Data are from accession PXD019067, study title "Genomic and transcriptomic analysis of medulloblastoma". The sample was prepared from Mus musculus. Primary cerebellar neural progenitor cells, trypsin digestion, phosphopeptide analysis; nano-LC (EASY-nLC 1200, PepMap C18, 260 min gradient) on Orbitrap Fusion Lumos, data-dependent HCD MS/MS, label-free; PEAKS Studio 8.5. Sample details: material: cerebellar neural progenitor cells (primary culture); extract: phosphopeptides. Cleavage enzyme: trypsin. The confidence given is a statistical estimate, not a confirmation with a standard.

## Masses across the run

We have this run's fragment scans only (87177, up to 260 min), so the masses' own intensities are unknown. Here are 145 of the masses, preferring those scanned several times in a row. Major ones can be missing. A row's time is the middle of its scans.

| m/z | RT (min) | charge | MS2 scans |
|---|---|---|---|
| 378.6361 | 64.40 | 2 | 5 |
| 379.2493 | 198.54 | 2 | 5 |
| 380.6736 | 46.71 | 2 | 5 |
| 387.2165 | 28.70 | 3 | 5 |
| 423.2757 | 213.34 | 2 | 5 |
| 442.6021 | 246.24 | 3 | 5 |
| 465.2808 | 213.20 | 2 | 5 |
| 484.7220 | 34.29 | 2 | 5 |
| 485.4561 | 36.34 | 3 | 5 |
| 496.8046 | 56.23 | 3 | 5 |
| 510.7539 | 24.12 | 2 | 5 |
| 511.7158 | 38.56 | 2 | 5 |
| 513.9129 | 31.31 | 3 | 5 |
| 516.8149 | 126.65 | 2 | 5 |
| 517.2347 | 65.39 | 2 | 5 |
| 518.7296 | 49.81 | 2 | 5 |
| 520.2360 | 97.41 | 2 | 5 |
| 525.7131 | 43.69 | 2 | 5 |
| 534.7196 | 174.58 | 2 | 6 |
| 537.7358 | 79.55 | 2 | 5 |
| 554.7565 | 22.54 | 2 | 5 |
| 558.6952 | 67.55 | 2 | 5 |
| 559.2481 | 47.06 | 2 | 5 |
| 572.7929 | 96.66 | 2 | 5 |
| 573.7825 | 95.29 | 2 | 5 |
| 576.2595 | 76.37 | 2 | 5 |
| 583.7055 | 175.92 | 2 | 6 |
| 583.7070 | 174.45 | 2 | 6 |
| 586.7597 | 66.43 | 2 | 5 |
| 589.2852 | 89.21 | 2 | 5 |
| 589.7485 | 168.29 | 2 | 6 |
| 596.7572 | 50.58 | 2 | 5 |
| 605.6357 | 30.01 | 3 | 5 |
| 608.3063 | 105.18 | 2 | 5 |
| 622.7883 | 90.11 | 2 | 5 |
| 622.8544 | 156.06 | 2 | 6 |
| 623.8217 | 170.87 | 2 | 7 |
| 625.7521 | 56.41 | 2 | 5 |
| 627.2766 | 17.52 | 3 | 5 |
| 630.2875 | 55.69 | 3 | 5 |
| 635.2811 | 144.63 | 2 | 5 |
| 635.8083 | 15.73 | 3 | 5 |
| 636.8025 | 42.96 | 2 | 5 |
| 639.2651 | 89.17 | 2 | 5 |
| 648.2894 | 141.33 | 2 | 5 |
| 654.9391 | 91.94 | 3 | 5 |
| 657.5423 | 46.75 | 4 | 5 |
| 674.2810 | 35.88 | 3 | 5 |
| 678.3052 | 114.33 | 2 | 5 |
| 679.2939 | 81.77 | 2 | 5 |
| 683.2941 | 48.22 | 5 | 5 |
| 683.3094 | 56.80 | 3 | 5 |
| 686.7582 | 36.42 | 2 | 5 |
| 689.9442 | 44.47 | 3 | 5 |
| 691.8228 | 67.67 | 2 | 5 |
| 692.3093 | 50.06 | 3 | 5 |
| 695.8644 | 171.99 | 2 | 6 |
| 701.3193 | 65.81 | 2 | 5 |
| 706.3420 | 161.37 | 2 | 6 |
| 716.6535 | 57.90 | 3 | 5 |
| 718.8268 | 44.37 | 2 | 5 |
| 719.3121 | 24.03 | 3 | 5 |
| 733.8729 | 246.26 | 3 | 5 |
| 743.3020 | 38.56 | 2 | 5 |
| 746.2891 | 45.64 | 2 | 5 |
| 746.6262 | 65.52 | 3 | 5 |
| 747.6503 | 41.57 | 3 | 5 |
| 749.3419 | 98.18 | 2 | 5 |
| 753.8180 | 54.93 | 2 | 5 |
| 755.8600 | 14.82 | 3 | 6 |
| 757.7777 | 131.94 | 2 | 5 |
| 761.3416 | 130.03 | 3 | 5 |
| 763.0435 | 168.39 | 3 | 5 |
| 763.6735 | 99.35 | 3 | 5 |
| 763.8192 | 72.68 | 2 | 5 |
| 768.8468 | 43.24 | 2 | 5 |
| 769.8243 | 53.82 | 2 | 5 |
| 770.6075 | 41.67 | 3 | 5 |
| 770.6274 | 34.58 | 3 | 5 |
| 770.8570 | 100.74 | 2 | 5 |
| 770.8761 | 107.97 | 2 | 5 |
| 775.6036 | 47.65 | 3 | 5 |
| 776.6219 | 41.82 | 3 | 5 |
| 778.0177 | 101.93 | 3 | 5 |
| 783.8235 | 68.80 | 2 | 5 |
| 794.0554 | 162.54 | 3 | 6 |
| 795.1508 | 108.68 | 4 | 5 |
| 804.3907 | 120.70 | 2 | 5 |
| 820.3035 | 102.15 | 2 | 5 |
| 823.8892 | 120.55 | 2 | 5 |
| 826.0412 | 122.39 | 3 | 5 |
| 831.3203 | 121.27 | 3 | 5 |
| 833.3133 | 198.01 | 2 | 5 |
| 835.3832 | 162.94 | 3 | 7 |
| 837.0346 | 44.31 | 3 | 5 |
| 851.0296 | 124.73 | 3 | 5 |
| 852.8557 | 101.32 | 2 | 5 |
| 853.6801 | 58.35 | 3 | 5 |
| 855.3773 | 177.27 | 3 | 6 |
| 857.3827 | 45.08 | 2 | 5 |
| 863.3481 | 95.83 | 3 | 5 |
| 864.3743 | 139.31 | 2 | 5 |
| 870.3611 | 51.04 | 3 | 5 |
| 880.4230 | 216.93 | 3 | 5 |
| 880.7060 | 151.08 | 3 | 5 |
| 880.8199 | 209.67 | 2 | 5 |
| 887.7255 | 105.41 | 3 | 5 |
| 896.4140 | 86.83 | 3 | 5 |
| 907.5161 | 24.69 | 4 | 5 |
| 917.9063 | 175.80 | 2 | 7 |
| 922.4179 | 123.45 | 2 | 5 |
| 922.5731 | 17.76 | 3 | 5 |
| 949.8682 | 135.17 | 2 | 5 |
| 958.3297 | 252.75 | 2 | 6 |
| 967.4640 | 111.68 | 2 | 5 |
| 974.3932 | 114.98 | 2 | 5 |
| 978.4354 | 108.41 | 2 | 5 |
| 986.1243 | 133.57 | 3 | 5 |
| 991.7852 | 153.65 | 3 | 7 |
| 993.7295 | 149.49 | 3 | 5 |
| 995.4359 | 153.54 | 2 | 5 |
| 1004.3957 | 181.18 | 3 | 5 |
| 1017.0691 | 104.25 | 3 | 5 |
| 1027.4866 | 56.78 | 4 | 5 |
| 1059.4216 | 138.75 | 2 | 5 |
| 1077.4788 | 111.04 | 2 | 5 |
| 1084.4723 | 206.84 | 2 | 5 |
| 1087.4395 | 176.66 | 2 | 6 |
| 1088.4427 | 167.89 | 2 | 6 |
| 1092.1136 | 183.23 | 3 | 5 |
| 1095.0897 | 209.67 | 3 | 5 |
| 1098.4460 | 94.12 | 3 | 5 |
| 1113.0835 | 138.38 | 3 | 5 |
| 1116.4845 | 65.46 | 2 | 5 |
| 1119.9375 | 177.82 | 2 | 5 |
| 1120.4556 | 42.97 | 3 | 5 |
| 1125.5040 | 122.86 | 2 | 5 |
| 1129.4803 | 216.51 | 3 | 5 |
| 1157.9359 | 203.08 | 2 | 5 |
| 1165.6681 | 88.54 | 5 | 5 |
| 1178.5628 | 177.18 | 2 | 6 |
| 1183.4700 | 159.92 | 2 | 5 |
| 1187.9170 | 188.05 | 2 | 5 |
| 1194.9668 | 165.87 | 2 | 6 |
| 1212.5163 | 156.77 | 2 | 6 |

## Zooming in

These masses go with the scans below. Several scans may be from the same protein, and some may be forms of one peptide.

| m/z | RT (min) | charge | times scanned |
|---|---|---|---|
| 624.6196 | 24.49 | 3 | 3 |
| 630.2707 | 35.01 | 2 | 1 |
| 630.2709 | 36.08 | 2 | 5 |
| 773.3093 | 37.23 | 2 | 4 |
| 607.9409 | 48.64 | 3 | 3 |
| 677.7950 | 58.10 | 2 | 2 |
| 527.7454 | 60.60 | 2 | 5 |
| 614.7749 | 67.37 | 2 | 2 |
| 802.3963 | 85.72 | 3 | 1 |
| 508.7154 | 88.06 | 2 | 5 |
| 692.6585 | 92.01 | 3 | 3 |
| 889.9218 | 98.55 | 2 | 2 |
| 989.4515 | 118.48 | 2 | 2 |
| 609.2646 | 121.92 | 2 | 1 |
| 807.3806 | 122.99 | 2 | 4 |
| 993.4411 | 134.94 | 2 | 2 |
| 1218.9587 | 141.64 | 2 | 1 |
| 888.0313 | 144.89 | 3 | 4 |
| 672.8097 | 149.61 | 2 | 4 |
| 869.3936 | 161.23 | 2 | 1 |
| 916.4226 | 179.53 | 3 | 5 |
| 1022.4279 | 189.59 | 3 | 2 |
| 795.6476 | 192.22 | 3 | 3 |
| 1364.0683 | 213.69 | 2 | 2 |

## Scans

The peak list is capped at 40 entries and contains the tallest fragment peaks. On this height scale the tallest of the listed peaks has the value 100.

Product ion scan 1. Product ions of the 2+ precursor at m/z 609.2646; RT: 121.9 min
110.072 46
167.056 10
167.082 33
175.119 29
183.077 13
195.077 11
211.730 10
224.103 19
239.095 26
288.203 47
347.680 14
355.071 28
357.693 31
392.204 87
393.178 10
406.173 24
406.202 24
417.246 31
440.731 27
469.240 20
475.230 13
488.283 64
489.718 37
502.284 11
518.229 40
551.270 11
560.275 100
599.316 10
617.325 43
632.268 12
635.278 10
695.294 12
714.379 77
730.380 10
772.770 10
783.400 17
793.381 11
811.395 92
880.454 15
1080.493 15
Leading candidate: [-17.0265]-QAGPS[+79.9663]PEAELR
Match probability: 99%
From: Ribosome biogenesis regulatory protein homolog (Rrs1, Q9CYH6)
Peaks accounted for:
- 175.119: y1
- 183.077: b2
- 288.203: y2
- 357.693: y6^2
- 392.204: y7-H3PO4^2
- 406.173: b5-H3PO4
- 417.246: y3
- 440.731: y8-H3PO4^2
- 469.240: y9-H3PO4^2
- 488.283: y4
- 489.718: y8^2
- 518.229: y9^2
- 560.275: precursor-H3PO4^2
- 599.316: y5-H2O
- 617.325: y5
- 632.268: b7-H3PO4
- 714.379: y6
- 783.400: y7-H3PO4
- 880.454: y8-H3PO4

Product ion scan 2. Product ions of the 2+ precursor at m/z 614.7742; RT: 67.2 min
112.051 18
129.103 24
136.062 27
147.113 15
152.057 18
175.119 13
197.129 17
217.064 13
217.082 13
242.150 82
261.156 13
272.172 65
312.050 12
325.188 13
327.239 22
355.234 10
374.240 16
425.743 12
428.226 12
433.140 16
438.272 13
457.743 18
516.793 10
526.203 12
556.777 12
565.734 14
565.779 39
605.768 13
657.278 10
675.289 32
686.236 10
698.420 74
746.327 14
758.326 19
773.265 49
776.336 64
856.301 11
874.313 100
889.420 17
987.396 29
Leading candidate: AGLLTSC[+57.0215]SS[+79.9663]PR
Match probability: 90%
Competing matches: AGLLTSC[+57.0215]S[+79.9663]SPR, 10%
The fragments leave the site open.
From: Brca1 (Brca1, B0FT00)
Peaks accounted for (best match):
- 175.119: y1
- 242.150: b3
- 272.172: y2
- 327.239: a4
- 355.234: b4
- 428.226: y4-H3PO4
- 438.272: b5-H2O
- 526.203: y4
- 605.768: precursor-H2O^2
- 675.289: y6-H3PO4
- 686.236: y5
- 773.265: y6
- 776.336: y7-H3PO4
- 856.301: y7-H2O
- 874.313: y7
- 889.420: y8-H3PO4
- 987.396: y8

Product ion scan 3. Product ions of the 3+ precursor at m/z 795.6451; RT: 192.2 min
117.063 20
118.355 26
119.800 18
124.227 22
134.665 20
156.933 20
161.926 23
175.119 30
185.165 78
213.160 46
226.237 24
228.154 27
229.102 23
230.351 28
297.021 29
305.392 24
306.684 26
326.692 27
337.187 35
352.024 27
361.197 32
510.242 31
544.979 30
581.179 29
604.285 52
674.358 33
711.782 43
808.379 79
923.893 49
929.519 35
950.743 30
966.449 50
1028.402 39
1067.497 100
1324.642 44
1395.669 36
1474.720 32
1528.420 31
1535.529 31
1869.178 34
Leading candidate: none found

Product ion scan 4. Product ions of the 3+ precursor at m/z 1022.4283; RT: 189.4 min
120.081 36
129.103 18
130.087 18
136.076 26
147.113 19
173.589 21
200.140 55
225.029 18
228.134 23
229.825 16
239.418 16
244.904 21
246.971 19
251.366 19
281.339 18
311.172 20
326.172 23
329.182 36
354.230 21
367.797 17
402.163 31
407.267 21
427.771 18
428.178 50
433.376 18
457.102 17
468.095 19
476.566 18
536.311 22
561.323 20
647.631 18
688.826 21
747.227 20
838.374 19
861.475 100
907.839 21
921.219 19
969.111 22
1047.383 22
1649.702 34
Leading candidate: NLTANDPSQDYVAS[+79.9663]DC[+57.0215]EEDPEVEFLK
Match probability: 65%
Competing matches: NLTANDPS[+79.9663]QDYVASDC[+57.0215]EEDPEVEFLK, 15%; NLTANDPSQDY[+79.9663]VASDC[+57.0215]EEDPEVEFLK, 5%
The fragments leave the site open.
From: Corepressor interacting with RBPJ 1 (Cir1, Q9DA19)
Peaks accounted for (best match):
- 120.081: imm F
- 129.103: y1-H2O
- 130.087: y1-NH3
- 136.076: imm Y
- 147.113: y1
- 200.140: a2
- 228.134: b2
- 311.172: b3-H2O
- 326.172: int. PEV
- 329.182: b3
- 402.163: int. TAND
- 407.267: y3
- 428.178: int. DPSQ
- 536.311: y4
- 861.475: y7
- 1649.702: y14-H3PO4

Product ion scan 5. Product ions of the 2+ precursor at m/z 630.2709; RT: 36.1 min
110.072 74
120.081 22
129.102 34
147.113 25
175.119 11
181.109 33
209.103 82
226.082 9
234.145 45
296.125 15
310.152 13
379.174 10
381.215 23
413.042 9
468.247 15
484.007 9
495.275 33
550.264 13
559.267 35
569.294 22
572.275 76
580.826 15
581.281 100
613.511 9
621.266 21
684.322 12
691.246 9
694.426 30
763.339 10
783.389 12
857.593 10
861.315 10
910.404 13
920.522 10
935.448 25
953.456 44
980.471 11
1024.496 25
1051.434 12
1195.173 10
Leading candidate: HATS[+79.9663]VDTSFSK
Match probability: 95%
From: Dedicator of cytokinesis protein 10 (Dock10, Q8BZN6)
Peaks accounted for:
- 110.072: imm H
- 120.081: imm F
- 129.102: y1-H2O
- 147.113: y1
- 181.109: a2
- 209.103: b2
- 234.145: y2
- 310.152: b3
- 379.174: b4-H3PO4
- 381.215: y3
- 468.247: y4
- 569.294: y5
- 581.281: precursor-H3PO4^2
- 621.266: precursor-H2O^2
- 684.322: y6
- 691.246: b6
- 783.389: y7
- 861.315: b8-H2O
- 953.456: y9-H3PO4
- 1024.496: y10-H3PO4
- 1051.434: y9

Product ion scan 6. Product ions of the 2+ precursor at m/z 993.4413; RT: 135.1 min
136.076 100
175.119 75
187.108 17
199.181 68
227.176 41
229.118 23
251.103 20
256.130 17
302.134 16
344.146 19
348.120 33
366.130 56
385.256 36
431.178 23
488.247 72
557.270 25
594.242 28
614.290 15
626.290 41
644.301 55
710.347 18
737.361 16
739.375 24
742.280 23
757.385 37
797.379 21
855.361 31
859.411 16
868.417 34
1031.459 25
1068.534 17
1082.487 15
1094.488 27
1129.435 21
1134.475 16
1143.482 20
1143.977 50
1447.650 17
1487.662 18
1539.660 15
Leading candidate: LLSSSDDDANILSS[+79.9663]PTDR
Match probability: 90%
From: Mediator of RNA polymerase II transcription subunit 24 (Med24, Q99K74)
Peaks accounted for:
- 175.119: y1
- 199.181: a2
- 227.176: b2
- 488.247: y4
- 557.270: y5-H3PO4
- 644.301: y6-H3PO4
- 742.280: y6
- 757.385: y7-H3PO4
- 855.361: y7
- 1082.487: y9
- 1487.662: y14-H3PO4

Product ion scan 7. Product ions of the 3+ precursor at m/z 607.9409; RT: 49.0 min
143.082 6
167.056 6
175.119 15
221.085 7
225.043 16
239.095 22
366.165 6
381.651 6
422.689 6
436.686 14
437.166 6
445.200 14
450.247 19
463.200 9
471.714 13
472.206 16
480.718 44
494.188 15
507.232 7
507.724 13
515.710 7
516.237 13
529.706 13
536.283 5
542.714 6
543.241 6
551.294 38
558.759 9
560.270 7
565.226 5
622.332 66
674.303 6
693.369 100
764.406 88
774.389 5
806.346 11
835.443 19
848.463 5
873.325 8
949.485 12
Leading candidate: TGS[+79.9663]QHGPQNAAAATFQR
Match probability: 50%
Competing matches: T[+79.9663]GSQHGPQNAAAATFQR, 45%
The fragments leave the site open.
From: Catenin delta-2 (Ctnnd2, O35927)
Peaks accounted for (best match):
- 143.082: int. AA
- 175.119: y1
- 437.166: b8^2
- 445.200: b9-H3PO4^2
- 450.247: y3
- 480.718: b10-H3PO4^2
- 494.188: b9^2
- 516.237: b11-H3PO4^2
- 529.706: b10^2
- 551.294: y4
- 565.226: b11^2
- 622.332: y5
- 693.369: y6
- 764.406: y7
- 835.443: y8
- 873.325: b8
- 949.485: y9

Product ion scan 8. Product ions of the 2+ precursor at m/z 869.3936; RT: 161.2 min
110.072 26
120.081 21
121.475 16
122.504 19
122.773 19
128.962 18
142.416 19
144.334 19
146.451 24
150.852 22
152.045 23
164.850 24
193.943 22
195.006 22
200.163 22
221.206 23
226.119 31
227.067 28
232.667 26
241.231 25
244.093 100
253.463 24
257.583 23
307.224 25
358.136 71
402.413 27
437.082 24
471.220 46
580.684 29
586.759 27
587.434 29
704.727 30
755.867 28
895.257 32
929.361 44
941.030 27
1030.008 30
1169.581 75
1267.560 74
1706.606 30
Leading candidate: DQNLPQILEES[+79.9663]RSE
Match probability: 60%
Competing matches: DQNLPQILEESRS[+79.9663]E, 30%
The fragments leave the site open.
From: Contactin-associated protein 1 (Cntnap1, O54991)
Peaks accounted for (best match):
- 227.067: b2-NH3
- 244.093: b2
- 358.136: b3
- 471.220: b4
- 929.361: y7
- 1169.581: y10-H3PO4
- 1267.560: y10

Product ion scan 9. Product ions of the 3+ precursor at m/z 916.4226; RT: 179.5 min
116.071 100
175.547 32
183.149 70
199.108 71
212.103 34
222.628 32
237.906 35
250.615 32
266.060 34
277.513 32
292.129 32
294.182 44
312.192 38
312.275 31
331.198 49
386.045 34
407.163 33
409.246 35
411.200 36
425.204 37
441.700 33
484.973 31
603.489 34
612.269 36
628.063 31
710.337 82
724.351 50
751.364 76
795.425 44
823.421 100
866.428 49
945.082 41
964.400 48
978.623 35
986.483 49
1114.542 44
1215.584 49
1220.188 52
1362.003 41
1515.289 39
Leading candidate: LPPTEGEVYQTPGAGQGTPESSGPLT[+79.9663]P
Match probability: 80%
From: Isoform 2 of Beta-adducin (Add2, Q9QYB8-2), if the peptide is right
Peaks accounted for:
- 116.071: y1
- 183.149: a2
- 199.108: y2-H3PO4
- 312.192: y3-H3PO4
- 409.246: b4
- 411.200: int. PGAGQ
- 425.204: int. PPTE
- 724.351: b7
- 795.425: a8
- 823.421: b8
- 866.428: y9-H3PO4
- 964.400: y9
- 986.483: b9
- 1114.542: b10
- 1215.584: b11

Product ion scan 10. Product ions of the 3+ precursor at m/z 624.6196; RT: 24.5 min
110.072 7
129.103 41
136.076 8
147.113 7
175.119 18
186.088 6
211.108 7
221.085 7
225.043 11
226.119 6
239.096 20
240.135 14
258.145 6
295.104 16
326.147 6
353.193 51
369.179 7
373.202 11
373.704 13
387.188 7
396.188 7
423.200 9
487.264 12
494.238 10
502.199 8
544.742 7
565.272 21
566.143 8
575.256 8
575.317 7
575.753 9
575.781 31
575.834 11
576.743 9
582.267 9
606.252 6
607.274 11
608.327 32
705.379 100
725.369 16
Leading candidate: AGGAS[+79.9663]PAASSTTQPPAQHR
Match probability: 80%
From: Interferon regulatory factor 2-binding protein 1 (Irf2bp1, Q8R3Y8), if the peptide is right
Peaks accounted for:
- 110.072: imm H
- 175.119: y1
- 186.088: b3
- 226.119: int. QP
- 240.135: int. PAA
- 326.147: b5-H3PO4
- 353.193: y6^2
- 423.200: b6-H3PO4
- 494.238: b7-H3PO4
- 565.272: b8-H3PO4
- 608.327: y5
- 705.379: y6

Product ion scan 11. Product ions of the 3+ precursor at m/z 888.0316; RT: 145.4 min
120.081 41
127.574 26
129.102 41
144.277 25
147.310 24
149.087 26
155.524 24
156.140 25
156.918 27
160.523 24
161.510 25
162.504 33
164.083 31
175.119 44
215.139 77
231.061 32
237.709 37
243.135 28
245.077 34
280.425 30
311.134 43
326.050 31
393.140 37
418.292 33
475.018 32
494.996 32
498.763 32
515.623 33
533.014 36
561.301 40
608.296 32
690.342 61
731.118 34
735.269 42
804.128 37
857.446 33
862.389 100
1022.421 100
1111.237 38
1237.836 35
Leading candidate: ELFS[+79.9663]SHQWVSEETC[+57.0215]GDEDSLAR
Match probability: 45%
Competing matches: ELFSS[+79.9663]HQWVSEETC[+57.0215]GDEDSLAR, 35%; ELFSSHQWVS[+79.9663]EETC[+57.0215]GDEDSLAR, 10%
The fragments leave the site open.
From: Tyrosine-protein phosphatase non-receptor type 1 (Ptpn1, P35821)
Peaks accounted for (best match):
- 120.081: imm F
- 175.119: y1
- 215.139: a2
- 243.135: b2
- 561.301: y5
- 690.342: y6
- 862.389: y8
- 1022.421: y9

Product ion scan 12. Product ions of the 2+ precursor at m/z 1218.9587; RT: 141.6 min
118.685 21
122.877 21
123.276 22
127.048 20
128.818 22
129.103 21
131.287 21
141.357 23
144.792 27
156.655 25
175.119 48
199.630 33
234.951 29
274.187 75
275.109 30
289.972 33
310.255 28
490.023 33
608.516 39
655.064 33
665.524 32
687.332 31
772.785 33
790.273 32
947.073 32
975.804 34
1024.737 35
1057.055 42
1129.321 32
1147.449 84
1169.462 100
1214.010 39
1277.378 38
Leading candidate: no reliable match

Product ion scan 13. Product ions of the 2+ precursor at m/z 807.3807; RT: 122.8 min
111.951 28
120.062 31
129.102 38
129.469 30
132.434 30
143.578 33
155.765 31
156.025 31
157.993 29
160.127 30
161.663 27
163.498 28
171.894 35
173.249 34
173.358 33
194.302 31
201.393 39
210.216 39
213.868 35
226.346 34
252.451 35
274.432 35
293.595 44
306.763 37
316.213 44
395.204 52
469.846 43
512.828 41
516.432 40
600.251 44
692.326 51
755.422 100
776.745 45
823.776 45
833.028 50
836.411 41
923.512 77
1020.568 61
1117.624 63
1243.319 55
Leading candidate: NQSS[+79.9663]PPPAPPLC[+57.0215]LR
Match probability: 65%
Competing matches: NQS[+79.9663]SPPPAPPLC[+57.0215]LR, 25%
The fragments leave the site open.
From: WD repeat-containing protein 62 (Wdr62, Q3U3T8)
Peaks accounted for (best match):
- 755.422: y6
- 923.512: y8
- 1020.568: y9
- 1117.624: y10

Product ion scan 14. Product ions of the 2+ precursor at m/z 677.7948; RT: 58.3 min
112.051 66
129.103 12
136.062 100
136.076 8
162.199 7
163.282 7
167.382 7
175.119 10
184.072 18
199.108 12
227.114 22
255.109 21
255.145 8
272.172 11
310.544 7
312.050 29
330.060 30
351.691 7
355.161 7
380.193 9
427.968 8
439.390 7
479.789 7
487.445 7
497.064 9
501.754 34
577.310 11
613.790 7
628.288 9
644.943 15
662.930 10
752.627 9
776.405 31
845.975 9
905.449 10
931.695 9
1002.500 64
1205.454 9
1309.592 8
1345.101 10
Leading candidate: GGS[+79.9663]APEGAAYAAPR
Match probability: 99%
From: Catenin delta-2 (Ctnnd2, O35927)
Peaks accounted for:
- 136.076: imm Y
- 175.119: y1
- 184.072: b3-H3PO4
- 255.109: b4-H3PO4
- 255.145: y2-NH3
- 272.172: y2
- 355.161: int. APEG
- 380.193: y8-NH3^2
- 501.754: y10^2
- 577.310: y5
- 776.405: y8
- 905.449: y9
- 1002.500: y10

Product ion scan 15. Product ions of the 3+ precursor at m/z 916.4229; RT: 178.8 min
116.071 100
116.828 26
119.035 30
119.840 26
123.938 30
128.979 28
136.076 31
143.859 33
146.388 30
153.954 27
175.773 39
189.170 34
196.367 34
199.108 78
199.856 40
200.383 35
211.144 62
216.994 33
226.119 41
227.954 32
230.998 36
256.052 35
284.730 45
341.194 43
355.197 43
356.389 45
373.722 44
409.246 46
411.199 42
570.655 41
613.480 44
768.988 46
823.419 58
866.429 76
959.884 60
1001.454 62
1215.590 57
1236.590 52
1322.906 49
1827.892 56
Leading candidate: LPPTEGEVYQTPGAGQGTPESSGPLT[+79.9663]P
Match probability: 45%
Competing matches: LPPTEGEVYQTPGAGQGTPESS[+79.9663]GPLTP, 25%; LPPTEGEVYQTPGAGQGTPES[+79.9663]SGPLTP, 15%
The fragments leave the site open.
From: Isoform 2 of Beta-adducin (Add2, Q9QYB8-2)
Peaks accounted for (best match):
- 116.071: y1
- 136.076: imm Y
- 199.108: y2-H3PO4
- 211.144: b2
- 226.119: int. PGA
- 355.197: int. SGPL
- 409.246: b4
- 411.199: int. PGAGQ
- 823.419: b8
- 866.429: y9-H3PO4
- 1215.590: b11

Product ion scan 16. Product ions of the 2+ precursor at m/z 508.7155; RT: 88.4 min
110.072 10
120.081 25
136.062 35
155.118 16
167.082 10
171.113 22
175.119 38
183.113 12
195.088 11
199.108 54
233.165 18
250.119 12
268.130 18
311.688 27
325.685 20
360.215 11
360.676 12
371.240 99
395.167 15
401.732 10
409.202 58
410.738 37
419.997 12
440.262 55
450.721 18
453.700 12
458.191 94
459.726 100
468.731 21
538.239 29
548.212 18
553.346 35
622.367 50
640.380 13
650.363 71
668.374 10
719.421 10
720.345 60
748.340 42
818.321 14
Leading candidate: TPS[+79.9663]IS[+79.9663]PVR
Match probability: 99%
From: Catenin delta-2 (Ctnnd2, O35927)
Peaks accounted for:
- 171.113: a2
- 175.119: y1
- 199.108: b2
- 268.130: b3-H3PO4
- 360.676: y6-H3PO4^2
- 371.240: y3
- 409.202: y7-H3PO4^2
- 440.262: y4-H3PO4
- 458.191: y7^2
- 459.726: precursor-H3PO4^2
- 538.239: y4
- 548.212: b5-H3PO4
- 553.346: y5-H3PO4
- 720.345: y6-H3PO4
- 818.321: y6

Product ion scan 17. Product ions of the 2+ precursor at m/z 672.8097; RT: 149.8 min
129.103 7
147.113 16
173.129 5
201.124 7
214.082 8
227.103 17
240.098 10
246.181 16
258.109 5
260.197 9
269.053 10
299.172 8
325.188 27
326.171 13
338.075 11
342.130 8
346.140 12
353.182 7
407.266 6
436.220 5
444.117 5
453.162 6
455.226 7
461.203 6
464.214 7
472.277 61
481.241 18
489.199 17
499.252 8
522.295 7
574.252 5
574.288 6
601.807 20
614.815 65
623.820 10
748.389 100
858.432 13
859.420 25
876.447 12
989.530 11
Leading candidate: S[+79.9663]TSLQPEDFIK
Match probability: 65%
Competing matches: ST[+79.9663]SLQPEDFIK, 30%
The fragments leave the site open.
From: Brca1 (Brca1, B0FT00)
Peaks accounted for (best match):
- 129.103: y1-H2O
- 147.113: y1
- 173.129: int. SL-CO
- 201.124: int. SL
- 227.103: int. PE
- 258.109: b3-H3PO4
- 260.197: y2
- 269.053: b2
- 326.171: y5^2
- 338.075: b3-H2O
- 342.130: int. PED
- 407.266: y3
- 489.199: int. PEDF
- 499.252: b5-H3PO4
- 522.295: y4
- 623.820: precursor-H3PO4^2
- 748.389: y6
- 858.432: y7-H2O
- 859.420: y7-NH3
- 876.447: y7
- 989.530: y8

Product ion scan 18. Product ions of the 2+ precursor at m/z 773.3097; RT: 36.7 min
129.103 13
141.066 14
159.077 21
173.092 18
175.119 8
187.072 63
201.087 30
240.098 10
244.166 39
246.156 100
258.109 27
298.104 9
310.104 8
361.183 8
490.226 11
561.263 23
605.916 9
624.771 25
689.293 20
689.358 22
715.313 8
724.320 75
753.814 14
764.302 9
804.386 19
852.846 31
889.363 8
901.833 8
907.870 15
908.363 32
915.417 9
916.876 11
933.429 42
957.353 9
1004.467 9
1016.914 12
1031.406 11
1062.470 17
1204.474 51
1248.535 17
Leading candidate: QEGEAVC[+57.0215]ADFS[+79.9663]PR
Match probability: 60%
From: Brca1 (Brca1, B0FT00), if the peptide is right
Peaks accounted for:
- 175.119: y1
- 240.098: b2-H2O
- 258.109: b2
- 298.104: b3-NH3
- 724.320: precursor-H3PO4^2
- 764.302: precursor-H2O^2
- 933.429: y8-H3PO4
- 1004.467: y9-H3PO4
- 1031.406: y8

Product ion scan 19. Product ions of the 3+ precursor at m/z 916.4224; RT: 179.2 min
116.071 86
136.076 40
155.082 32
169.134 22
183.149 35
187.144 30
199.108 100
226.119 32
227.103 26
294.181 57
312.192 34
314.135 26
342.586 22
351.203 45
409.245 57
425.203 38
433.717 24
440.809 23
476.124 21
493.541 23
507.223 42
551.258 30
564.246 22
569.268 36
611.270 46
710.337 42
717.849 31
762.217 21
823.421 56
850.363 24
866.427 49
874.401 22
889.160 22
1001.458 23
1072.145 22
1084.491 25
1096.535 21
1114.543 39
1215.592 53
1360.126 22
Leading candidate: LPPTEGEVYQTPGAGQGTPESSGPLT[+79.9663]P
Match probability: 90%
From: Isoform 2 of Beta-adducin (Add2, Q9QYB8-2)
Peaks accounted for:
- 116.071: y1
- 136.076: imm Y
- 155.082: int. PG
- 183.149: a2
- 199.108: y2-H3PO4
- 226.119: int. PGA
- 227.103: int. PE
- 312.192: y3-H3PO4
- 314.135: int. PES
- 409.245: b4
- 425.203: int. PPTE
- 507.223: y4
- 564.246: y5
- 611.270: int. PPTEGE
- 823.421: b8
- 866.427: y9-H3PO4
- 1096.535: b10-H2O
- 1114.543: b10
- 1215.592: b11

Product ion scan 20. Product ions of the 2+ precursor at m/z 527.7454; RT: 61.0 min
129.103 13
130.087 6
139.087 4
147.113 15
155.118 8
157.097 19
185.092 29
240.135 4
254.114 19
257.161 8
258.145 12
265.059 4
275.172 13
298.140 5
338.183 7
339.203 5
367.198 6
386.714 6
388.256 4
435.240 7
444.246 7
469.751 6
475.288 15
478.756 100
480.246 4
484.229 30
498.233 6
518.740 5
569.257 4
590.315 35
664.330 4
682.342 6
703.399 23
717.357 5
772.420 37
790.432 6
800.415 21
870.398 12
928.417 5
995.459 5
Leading candidate: SPS[+79.9663]IDSIQK
Match probability: 99%
From: Catenin delta-2 (Ctnnd2, O35927) (or a close relative)
Peaks accounted for:
- 129.103: y1-H2O
- 130.087: y1-NH3
- 147.113: y1
- 157.097: a2
- 185.092: b2
- 254.114: b3-H3PO4
- 257.161: y2-H2O
- 258.145: y2-NH3
- 265.059: int. PS[+79.9663]
- 275.172: y2
- 367.198: b4-H3PO4
- 386.714: y7-H3PO4^2
- 388.256: y3
- 435.240: y8-H3PO4^2
- 475.288: y4
- 478.756: precursor-H3PO4^2
- 484.229: y8^2
- 518.740: precursor-H2O^2
- 569.257: b6-H3PO4
- 590.315: y5
- 682.342: b7-H3PO4
- 703.399: y6
- 772.420: y7-H3PO4
- 870.398: y7

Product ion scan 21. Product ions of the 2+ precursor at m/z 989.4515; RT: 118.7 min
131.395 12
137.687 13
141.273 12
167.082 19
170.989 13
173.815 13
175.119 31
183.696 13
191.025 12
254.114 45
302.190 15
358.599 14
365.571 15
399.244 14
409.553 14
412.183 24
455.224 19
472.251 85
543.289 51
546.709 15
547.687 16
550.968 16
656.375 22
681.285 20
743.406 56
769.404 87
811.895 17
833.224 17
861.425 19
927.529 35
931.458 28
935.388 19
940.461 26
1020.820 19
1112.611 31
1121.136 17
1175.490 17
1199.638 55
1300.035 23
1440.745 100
Leading candidate: SADS[+79.9663]PPGSSGQALSLAPAER
Match probability: 90%
Competing matches: S[+79.9663]ADSPPGSSGQALSLAPAER, 10%
The fragments leave the site open.
From: Sine oculis-binding protein homolog (Sobp, Q0P5V2)
Peaks accounted for (best match):
- 175.119: y1
- 455.224: y4-NH3
- 472.251: y4
- 543.289: y5
- 656.375: y6
- 681.285: b8-H3PO4
- 743.406: y7
- 769.404: y16^2
- 861.425: y18-H3PO4^2
- 927.529: y9
- 940.461: precursor-H3PO4^2
- 1112.611: y11
- 1199.638: y12
- 1440.745: y15

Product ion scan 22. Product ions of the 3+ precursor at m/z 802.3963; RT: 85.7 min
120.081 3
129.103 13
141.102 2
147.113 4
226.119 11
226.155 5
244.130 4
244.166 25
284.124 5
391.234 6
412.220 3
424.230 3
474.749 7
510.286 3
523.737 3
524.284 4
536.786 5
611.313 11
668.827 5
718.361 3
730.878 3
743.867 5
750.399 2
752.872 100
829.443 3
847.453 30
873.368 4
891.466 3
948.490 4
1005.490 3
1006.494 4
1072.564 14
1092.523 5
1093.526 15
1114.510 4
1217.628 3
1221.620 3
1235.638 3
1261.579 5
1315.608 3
Leading candidate: DKRPLS[+79.9663]GPDVSTPQPGSLTSGTK
Match probability: 90%
From: Serine/threonine-protein kinase PAK 4 (Pak4, Q8BTW9)
Peaks accounted for:
- 129.103: y1-H2O
- 147.113: y1
- 226.119: b2-H2O
- 244.130: b2
- 424.230: y9^2
- 474.749: b9-H3PO4^2
- 523.737: b9^2
- 524.284: b10-H3PO4^2
- 536.786: y11^2
- 730.878: b14-H3PO4^2
- 750.399: y8
- 829.443: y9-H2O
- 847.453: y9
- 948.490: b9-H3PO4
- 1072.564: y11
- 1235.638: b12-H3PO4
- 1315.608: b12-H2O

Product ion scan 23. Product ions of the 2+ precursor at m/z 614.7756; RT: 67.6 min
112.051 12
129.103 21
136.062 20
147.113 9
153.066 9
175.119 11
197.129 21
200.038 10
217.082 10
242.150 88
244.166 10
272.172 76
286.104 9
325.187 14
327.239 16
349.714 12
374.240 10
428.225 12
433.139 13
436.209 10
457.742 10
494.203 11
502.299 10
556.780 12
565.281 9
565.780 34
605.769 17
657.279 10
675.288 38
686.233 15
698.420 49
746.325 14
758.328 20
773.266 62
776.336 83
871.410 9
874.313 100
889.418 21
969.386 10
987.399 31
Same precursor as scan 2 and at about the same time. The peaks in common include that scan's b3, y1, y2, y5, y6, y7 and y8.
Leading candidate: AGLLTSC[+57.0215]SS[+79.9663]PR
Match probability: 95%
Competing matches: AGLLTSC[+57.0215]S[+79.9663]SPR, 5%
The fragments leave the site open.
From: Brca1 (Brca1, B0FT00)
Peaks accounted for (best match):
- 175.119: y1
- 242.150: b3
- 272.172: y2
- 428.225: y4-H3PO4
- 494.203: y8^2
- 565.780: precursor-H3PO4^2
- 605.769: precursor-H2O^2
- 675.288: y6-H3PO4
- 686.233: y5
- 773.266: y6
- 776.336: y7-H3PO4
- 874.313: y7
- 889.418: y8-H3PO4
- 969.386: y8-H2O
- 987.399: y8

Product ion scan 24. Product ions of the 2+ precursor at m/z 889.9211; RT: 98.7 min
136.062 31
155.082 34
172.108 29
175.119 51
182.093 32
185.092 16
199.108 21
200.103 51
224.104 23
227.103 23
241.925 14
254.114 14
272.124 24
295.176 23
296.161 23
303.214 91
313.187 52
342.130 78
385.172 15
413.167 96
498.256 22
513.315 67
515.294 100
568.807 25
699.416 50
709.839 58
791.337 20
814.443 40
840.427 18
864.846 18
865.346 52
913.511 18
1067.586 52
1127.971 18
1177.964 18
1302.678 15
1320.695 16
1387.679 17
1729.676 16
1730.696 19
Leading candidate: TSTAPSS[+79.9663]PGVDSVPLQR
Match probability: 95%
From: Catenin delta-2 (Ctnnd2, O35927)
Peaks accounted for:
- 175.119: y1
- 272.124: b3-H2O
- 513.315: y4
- 568.807: y11-H3PO4^2
- 699.416: y6
- 709.839: y13^2
- 814.443: y7
- 913.511: y8
- 1067.586: y10
- 1320.695: y13-H3PO4

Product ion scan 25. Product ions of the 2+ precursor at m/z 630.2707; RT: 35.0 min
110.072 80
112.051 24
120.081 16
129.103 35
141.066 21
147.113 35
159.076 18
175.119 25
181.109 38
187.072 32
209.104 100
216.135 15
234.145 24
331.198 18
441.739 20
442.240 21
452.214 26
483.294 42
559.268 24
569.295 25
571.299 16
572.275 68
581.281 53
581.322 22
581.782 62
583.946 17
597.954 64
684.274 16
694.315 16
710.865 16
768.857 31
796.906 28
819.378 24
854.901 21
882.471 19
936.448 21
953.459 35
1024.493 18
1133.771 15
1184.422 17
The same precursor as scan 5. The peaks in common include scan 5's b2, y1, y2 and y5.
Leading candidate: HATS[+79.9663]VDTSFSK
Match probability: 65%
Competing matches: HAT[+79.9663]SVDTSFSK, 30%
The fragments leave the site open.
From: Dedicator of cytokinesis protein 10 (Dock10, Q8BZN6)
Peaks accounted for (best match):
- 110.072: imm H
- 120.081: imm F
- 129.103: y1-H2O
- 147.113: y1
- 181.109: a2
- 209.104: b2
- 216.135: y2-H2O
- 234.145: y2
- 569.295: y5
- 581.281: precursor-H3PO4^2
- 581.782: precursor-H3PO4^2 iso1
- 694.315: b7-H3PO4
- 953.459: y9-H3PO4
- 1024.493: y10-H3PO4

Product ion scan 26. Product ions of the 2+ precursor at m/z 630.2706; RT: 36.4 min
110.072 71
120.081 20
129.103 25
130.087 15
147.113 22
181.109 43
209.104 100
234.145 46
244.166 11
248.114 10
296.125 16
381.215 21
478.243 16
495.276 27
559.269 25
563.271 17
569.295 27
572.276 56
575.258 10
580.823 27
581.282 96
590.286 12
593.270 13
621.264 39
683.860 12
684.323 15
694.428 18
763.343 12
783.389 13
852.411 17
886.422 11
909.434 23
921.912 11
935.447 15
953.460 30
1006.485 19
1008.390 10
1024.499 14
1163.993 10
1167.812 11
Same precursor as scan 5 and at about the same time. The peaks in common include that scan's b2, y1, y2, y3, y5, y6 and y7.
Leading candidate: HATS[+79.9663]VDTSFSK
Match probability: 85%
Competing matches: HAT[+79.9663]SVDTSFSK, 10%
The fragments leave the site open.
From: Dedicator of cytokinesis protein 10 (Dock10, Q8BZN6)
Peaks accounted for (best match):
- 110.072: imm H
- 120.081: imm F
- 129.103: y1-H2O
- 130.087: y1-NH3
- 147.113: y1
- 181.109: a2
- 209.104: b2
- 234.145: y2
- 381.215: y3
- 478.243: b5-H3PO4
- 569.295: y5
- 581.282: precursor-H3PO4^2
- 593.270: b6-H3PO4
- 621.264: precursor-H2O^2
- 684.323: y6
- 783.389: y7
- 852.411: y8-H3PO4
- 953.460: y9-H3PO4
- 1008.390: b9-H2O
- 1024.499: y10-H3PO4

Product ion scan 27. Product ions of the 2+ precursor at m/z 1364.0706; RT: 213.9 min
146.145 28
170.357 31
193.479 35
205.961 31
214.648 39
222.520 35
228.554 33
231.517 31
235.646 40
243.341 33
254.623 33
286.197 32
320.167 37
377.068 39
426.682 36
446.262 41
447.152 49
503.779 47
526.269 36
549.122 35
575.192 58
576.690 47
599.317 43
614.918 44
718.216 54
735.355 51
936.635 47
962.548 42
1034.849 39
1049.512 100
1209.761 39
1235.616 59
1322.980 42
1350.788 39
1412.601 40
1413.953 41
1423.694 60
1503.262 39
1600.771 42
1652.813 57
Leading candidate: EC[+57.0215]DS[+79.9663]FDLEDLSTSVSNIDSSAEVK
Match probability: 60%
From: tRNA (32-2'-O)-methyltransferase regulator THADA (Thada, A8C756), if the peptide is right
Peaks accounted for:
- 446.262: y4
- 735.355: y7
- 1049.512: y10
- 1235.616: y12
- 1423.694: y14

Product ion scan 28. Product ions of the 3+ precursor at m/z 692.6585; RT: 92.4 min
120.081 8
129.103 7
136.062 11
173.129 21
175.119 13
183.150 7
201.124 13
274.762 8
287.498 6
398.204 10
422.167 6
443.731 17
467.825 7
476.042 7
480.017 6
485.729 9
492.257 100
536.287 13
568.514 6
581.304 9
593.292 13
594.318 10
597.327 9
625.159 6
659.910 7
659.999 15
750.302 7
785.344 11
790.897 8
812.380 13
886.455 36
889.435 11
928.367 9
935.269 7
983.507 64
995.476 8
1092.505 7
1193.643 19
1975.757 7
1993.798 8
Leading candidate: SLS[+79.9663]QSQGDPLPPAHTGTFR
Match probability: 85%
From: Catenin delta-2 (Ctnnd2, O35927)
Peaks accounted for:
- 120.081: imm F
- 173.129: a2
- 175.119: y1
- 201.124: b2
- 398.204: b4-H3PO4
- 443.731: y8^2
- 492.257: y9^2
- 581.304: y5
- 597.327: y11^2
- 659.999: precursor-H3PO4^3
- 785.344: b8-H3PO4
- 790.897: y15^2
- 886.455: y8
- 889.435: y17-H3PO4^2
- 983.507: y9
- 995.476: b10-H3PO4
- 1193.643: y11

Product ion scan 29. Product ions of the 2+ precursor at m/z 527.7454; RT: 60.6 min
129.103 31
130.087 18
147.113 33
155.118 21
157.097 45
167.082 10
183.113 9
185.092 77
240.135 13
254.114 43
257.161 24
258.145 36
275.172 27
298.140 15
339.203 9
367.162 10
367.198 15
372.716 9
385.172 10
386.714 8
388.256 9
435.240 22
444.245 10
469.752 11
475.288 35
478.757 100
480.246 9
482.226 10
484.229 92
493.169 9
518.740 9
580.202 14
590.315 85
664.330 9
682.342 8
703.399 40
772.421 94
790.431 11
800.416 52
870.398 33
The same precursor as scan 20 and at about the same time. The peaks in common include scan 20's y1, y2, y3, y4, y5, y6, y7 and y8^2.
Leading candidate: SPS[+79.9663]IDSIQK
Match probability: 99%
From: Catenin delta-2 (Ctnnd2, O35927) (or a close relative)
Peaks accounted for:
- 129.103: y1-H2O
- 130.087: y1-NH3
- 147.113: y1
- 157.097: a2
- 167.082: b2-H2O
- 185.092: b2
- 254.114: b3-H3PO4
- 257.161: y2-H2O
- 258.145: y2-NH3
- 275.172: y2
- 367.198: b4-H3PO4
- 386.714: y7-H3PO4^2
- 388.256: y3
- 435.240: y8-H3PO4^2
- 475.288: y4
- 478.757: precursor-H3PO4^2
- 482.226: b5-H3PO4
- 484.229: y8^2
- 493.169: int. PS[+79.9663]ID
- 518.740: precursor-H2O^2
- 580.202: b5
- 590.315: y5
- 682.342: b7-H3PO4
- 703.399: y6
- 772.421: y7-H3PO4
- 870.398: y7

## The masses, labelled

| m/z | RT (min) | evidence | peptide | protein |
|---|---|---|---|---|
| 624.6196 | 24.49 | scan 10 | AGGAS[+79.9663]PAASSTTQPPAQHR (uncertain) | Irf2bp1, if the peptide is right |
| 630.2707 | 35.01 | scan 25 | HATS[+79.9663]VDTSFSK (site uncertain) | Dock10 |
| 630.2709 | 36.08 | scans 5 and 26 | HATS[+79.9663]VDTSFSK | Dock10 |
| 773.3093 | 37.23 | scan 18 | QEGEAVC[+57.0215]ADFS[+79.9663]PR (uncertain) | Brca1, if the peptide is right |
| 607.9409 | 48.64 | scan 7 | TGS[+79.9663]QHGPQNAAAATFQR (site uncertain) | Ctnnd2 |
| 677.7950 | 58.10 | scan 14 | GGS[+79.9663]APEGAAYAAPR | Ctnnd2 |
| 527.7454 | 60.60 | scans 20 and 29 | SPS[+79.9663]IDSIQK | Ctnnd2 (or a close relative) |
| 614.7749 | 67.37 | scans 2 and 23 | AGLLTSC[+57.0215]SS[+79.9663]PR (site uncertain) | Brca1 |
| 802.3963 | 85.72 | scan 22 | DKRPLS[+79.9663]GPDVSTPQPGSLTSGTK | Pak4 |
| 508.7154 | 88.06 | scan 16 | TPS[+79.9663]IS[+79.9663]PVR | Ctnnd2 |
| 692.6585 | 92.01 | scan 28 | SLS[+79.9663]QSQGDPLPPAHTGTFR | Ctnnd2 |
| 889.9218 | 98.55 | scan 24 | TSTAPSS[+79.9663]PGVDSVPLQR | Ctnnd2 |
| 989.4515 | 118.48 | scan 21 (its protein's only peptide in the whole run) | SADS[+79.9663]PPGSSGQALSLAPAER (site uncertain) | Sobp (rests on one peptide) |
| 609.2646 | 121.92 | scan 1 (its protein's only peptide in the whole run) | [-17.0265]-QAGPS[+79.9663]PEAELR | Rrs1 (rests on one peptide) |
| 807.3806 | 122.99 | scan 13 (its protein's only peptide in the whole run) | NQSS[+79.9663]PPPAPPLC[+57.0215]LR (site uncertain) | Wdr62 (rests on one peptide) |
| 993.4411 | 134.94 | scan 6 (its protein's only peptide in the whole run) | LLSSSDDDANILSS[+79.9663]PTDR | Med24 (rests on one peptide) |
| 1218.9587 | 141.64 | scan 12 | no label | - |
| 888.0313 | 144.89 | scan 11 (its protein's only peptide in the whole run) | ELFS[+79.9663]SHQWVSEETC[+57.0215]GDEDSLAR (site uncertain) | Ptpn1 (rests on one peptide) |
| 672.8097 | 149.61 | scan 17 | S[+79.9663]TSLQPEDFIK (site uncertain) | Brca1 |
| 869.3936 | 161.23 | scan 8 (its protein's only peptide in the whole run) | DQNLPQILEES[+79.9663]RSE (site uncertain) | Cntnap1 (rests on one peptide) |
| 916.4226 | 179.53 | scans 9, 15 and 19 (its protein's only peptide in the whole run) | LPPTEGEVYQTPGAGQGTPESSGPLT[+79.9663]P | Add2 (rests on one peptide) |
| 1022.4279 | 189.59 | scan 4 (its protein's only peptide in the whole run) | NLTANDPSQDYVAS[+79.9663]DC[+57.0215]EEDPEVEFLK (site uncertain) | Cir1 (rests on one peptide) |
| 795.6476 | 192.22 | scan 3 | no label | - |
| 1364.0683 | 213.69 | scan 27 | EC[+57.0215]DS[+79.9663]FDLEDLSTSVSNIDSSAEVK (uncertain) | Thada, if the peptide is right |

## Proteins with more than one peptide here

- Scans 2, 17 and 23: 2 peptides of Brca1 (Brca1, B0FT00). These scans cover residues 221-231 and 417-427 of its 882 residues. Scan 18 may belong here too.
- Scans 7, 14, 16, 20, 24, 28 and 29: 6 peptides of Catenin delta-2 (Ctnnd2, O35927). These scans cover residues 280-293, 433-485, 529-537 and 1078-1085 of its 1247 residues. 1 of the peptides could also come from a close relative.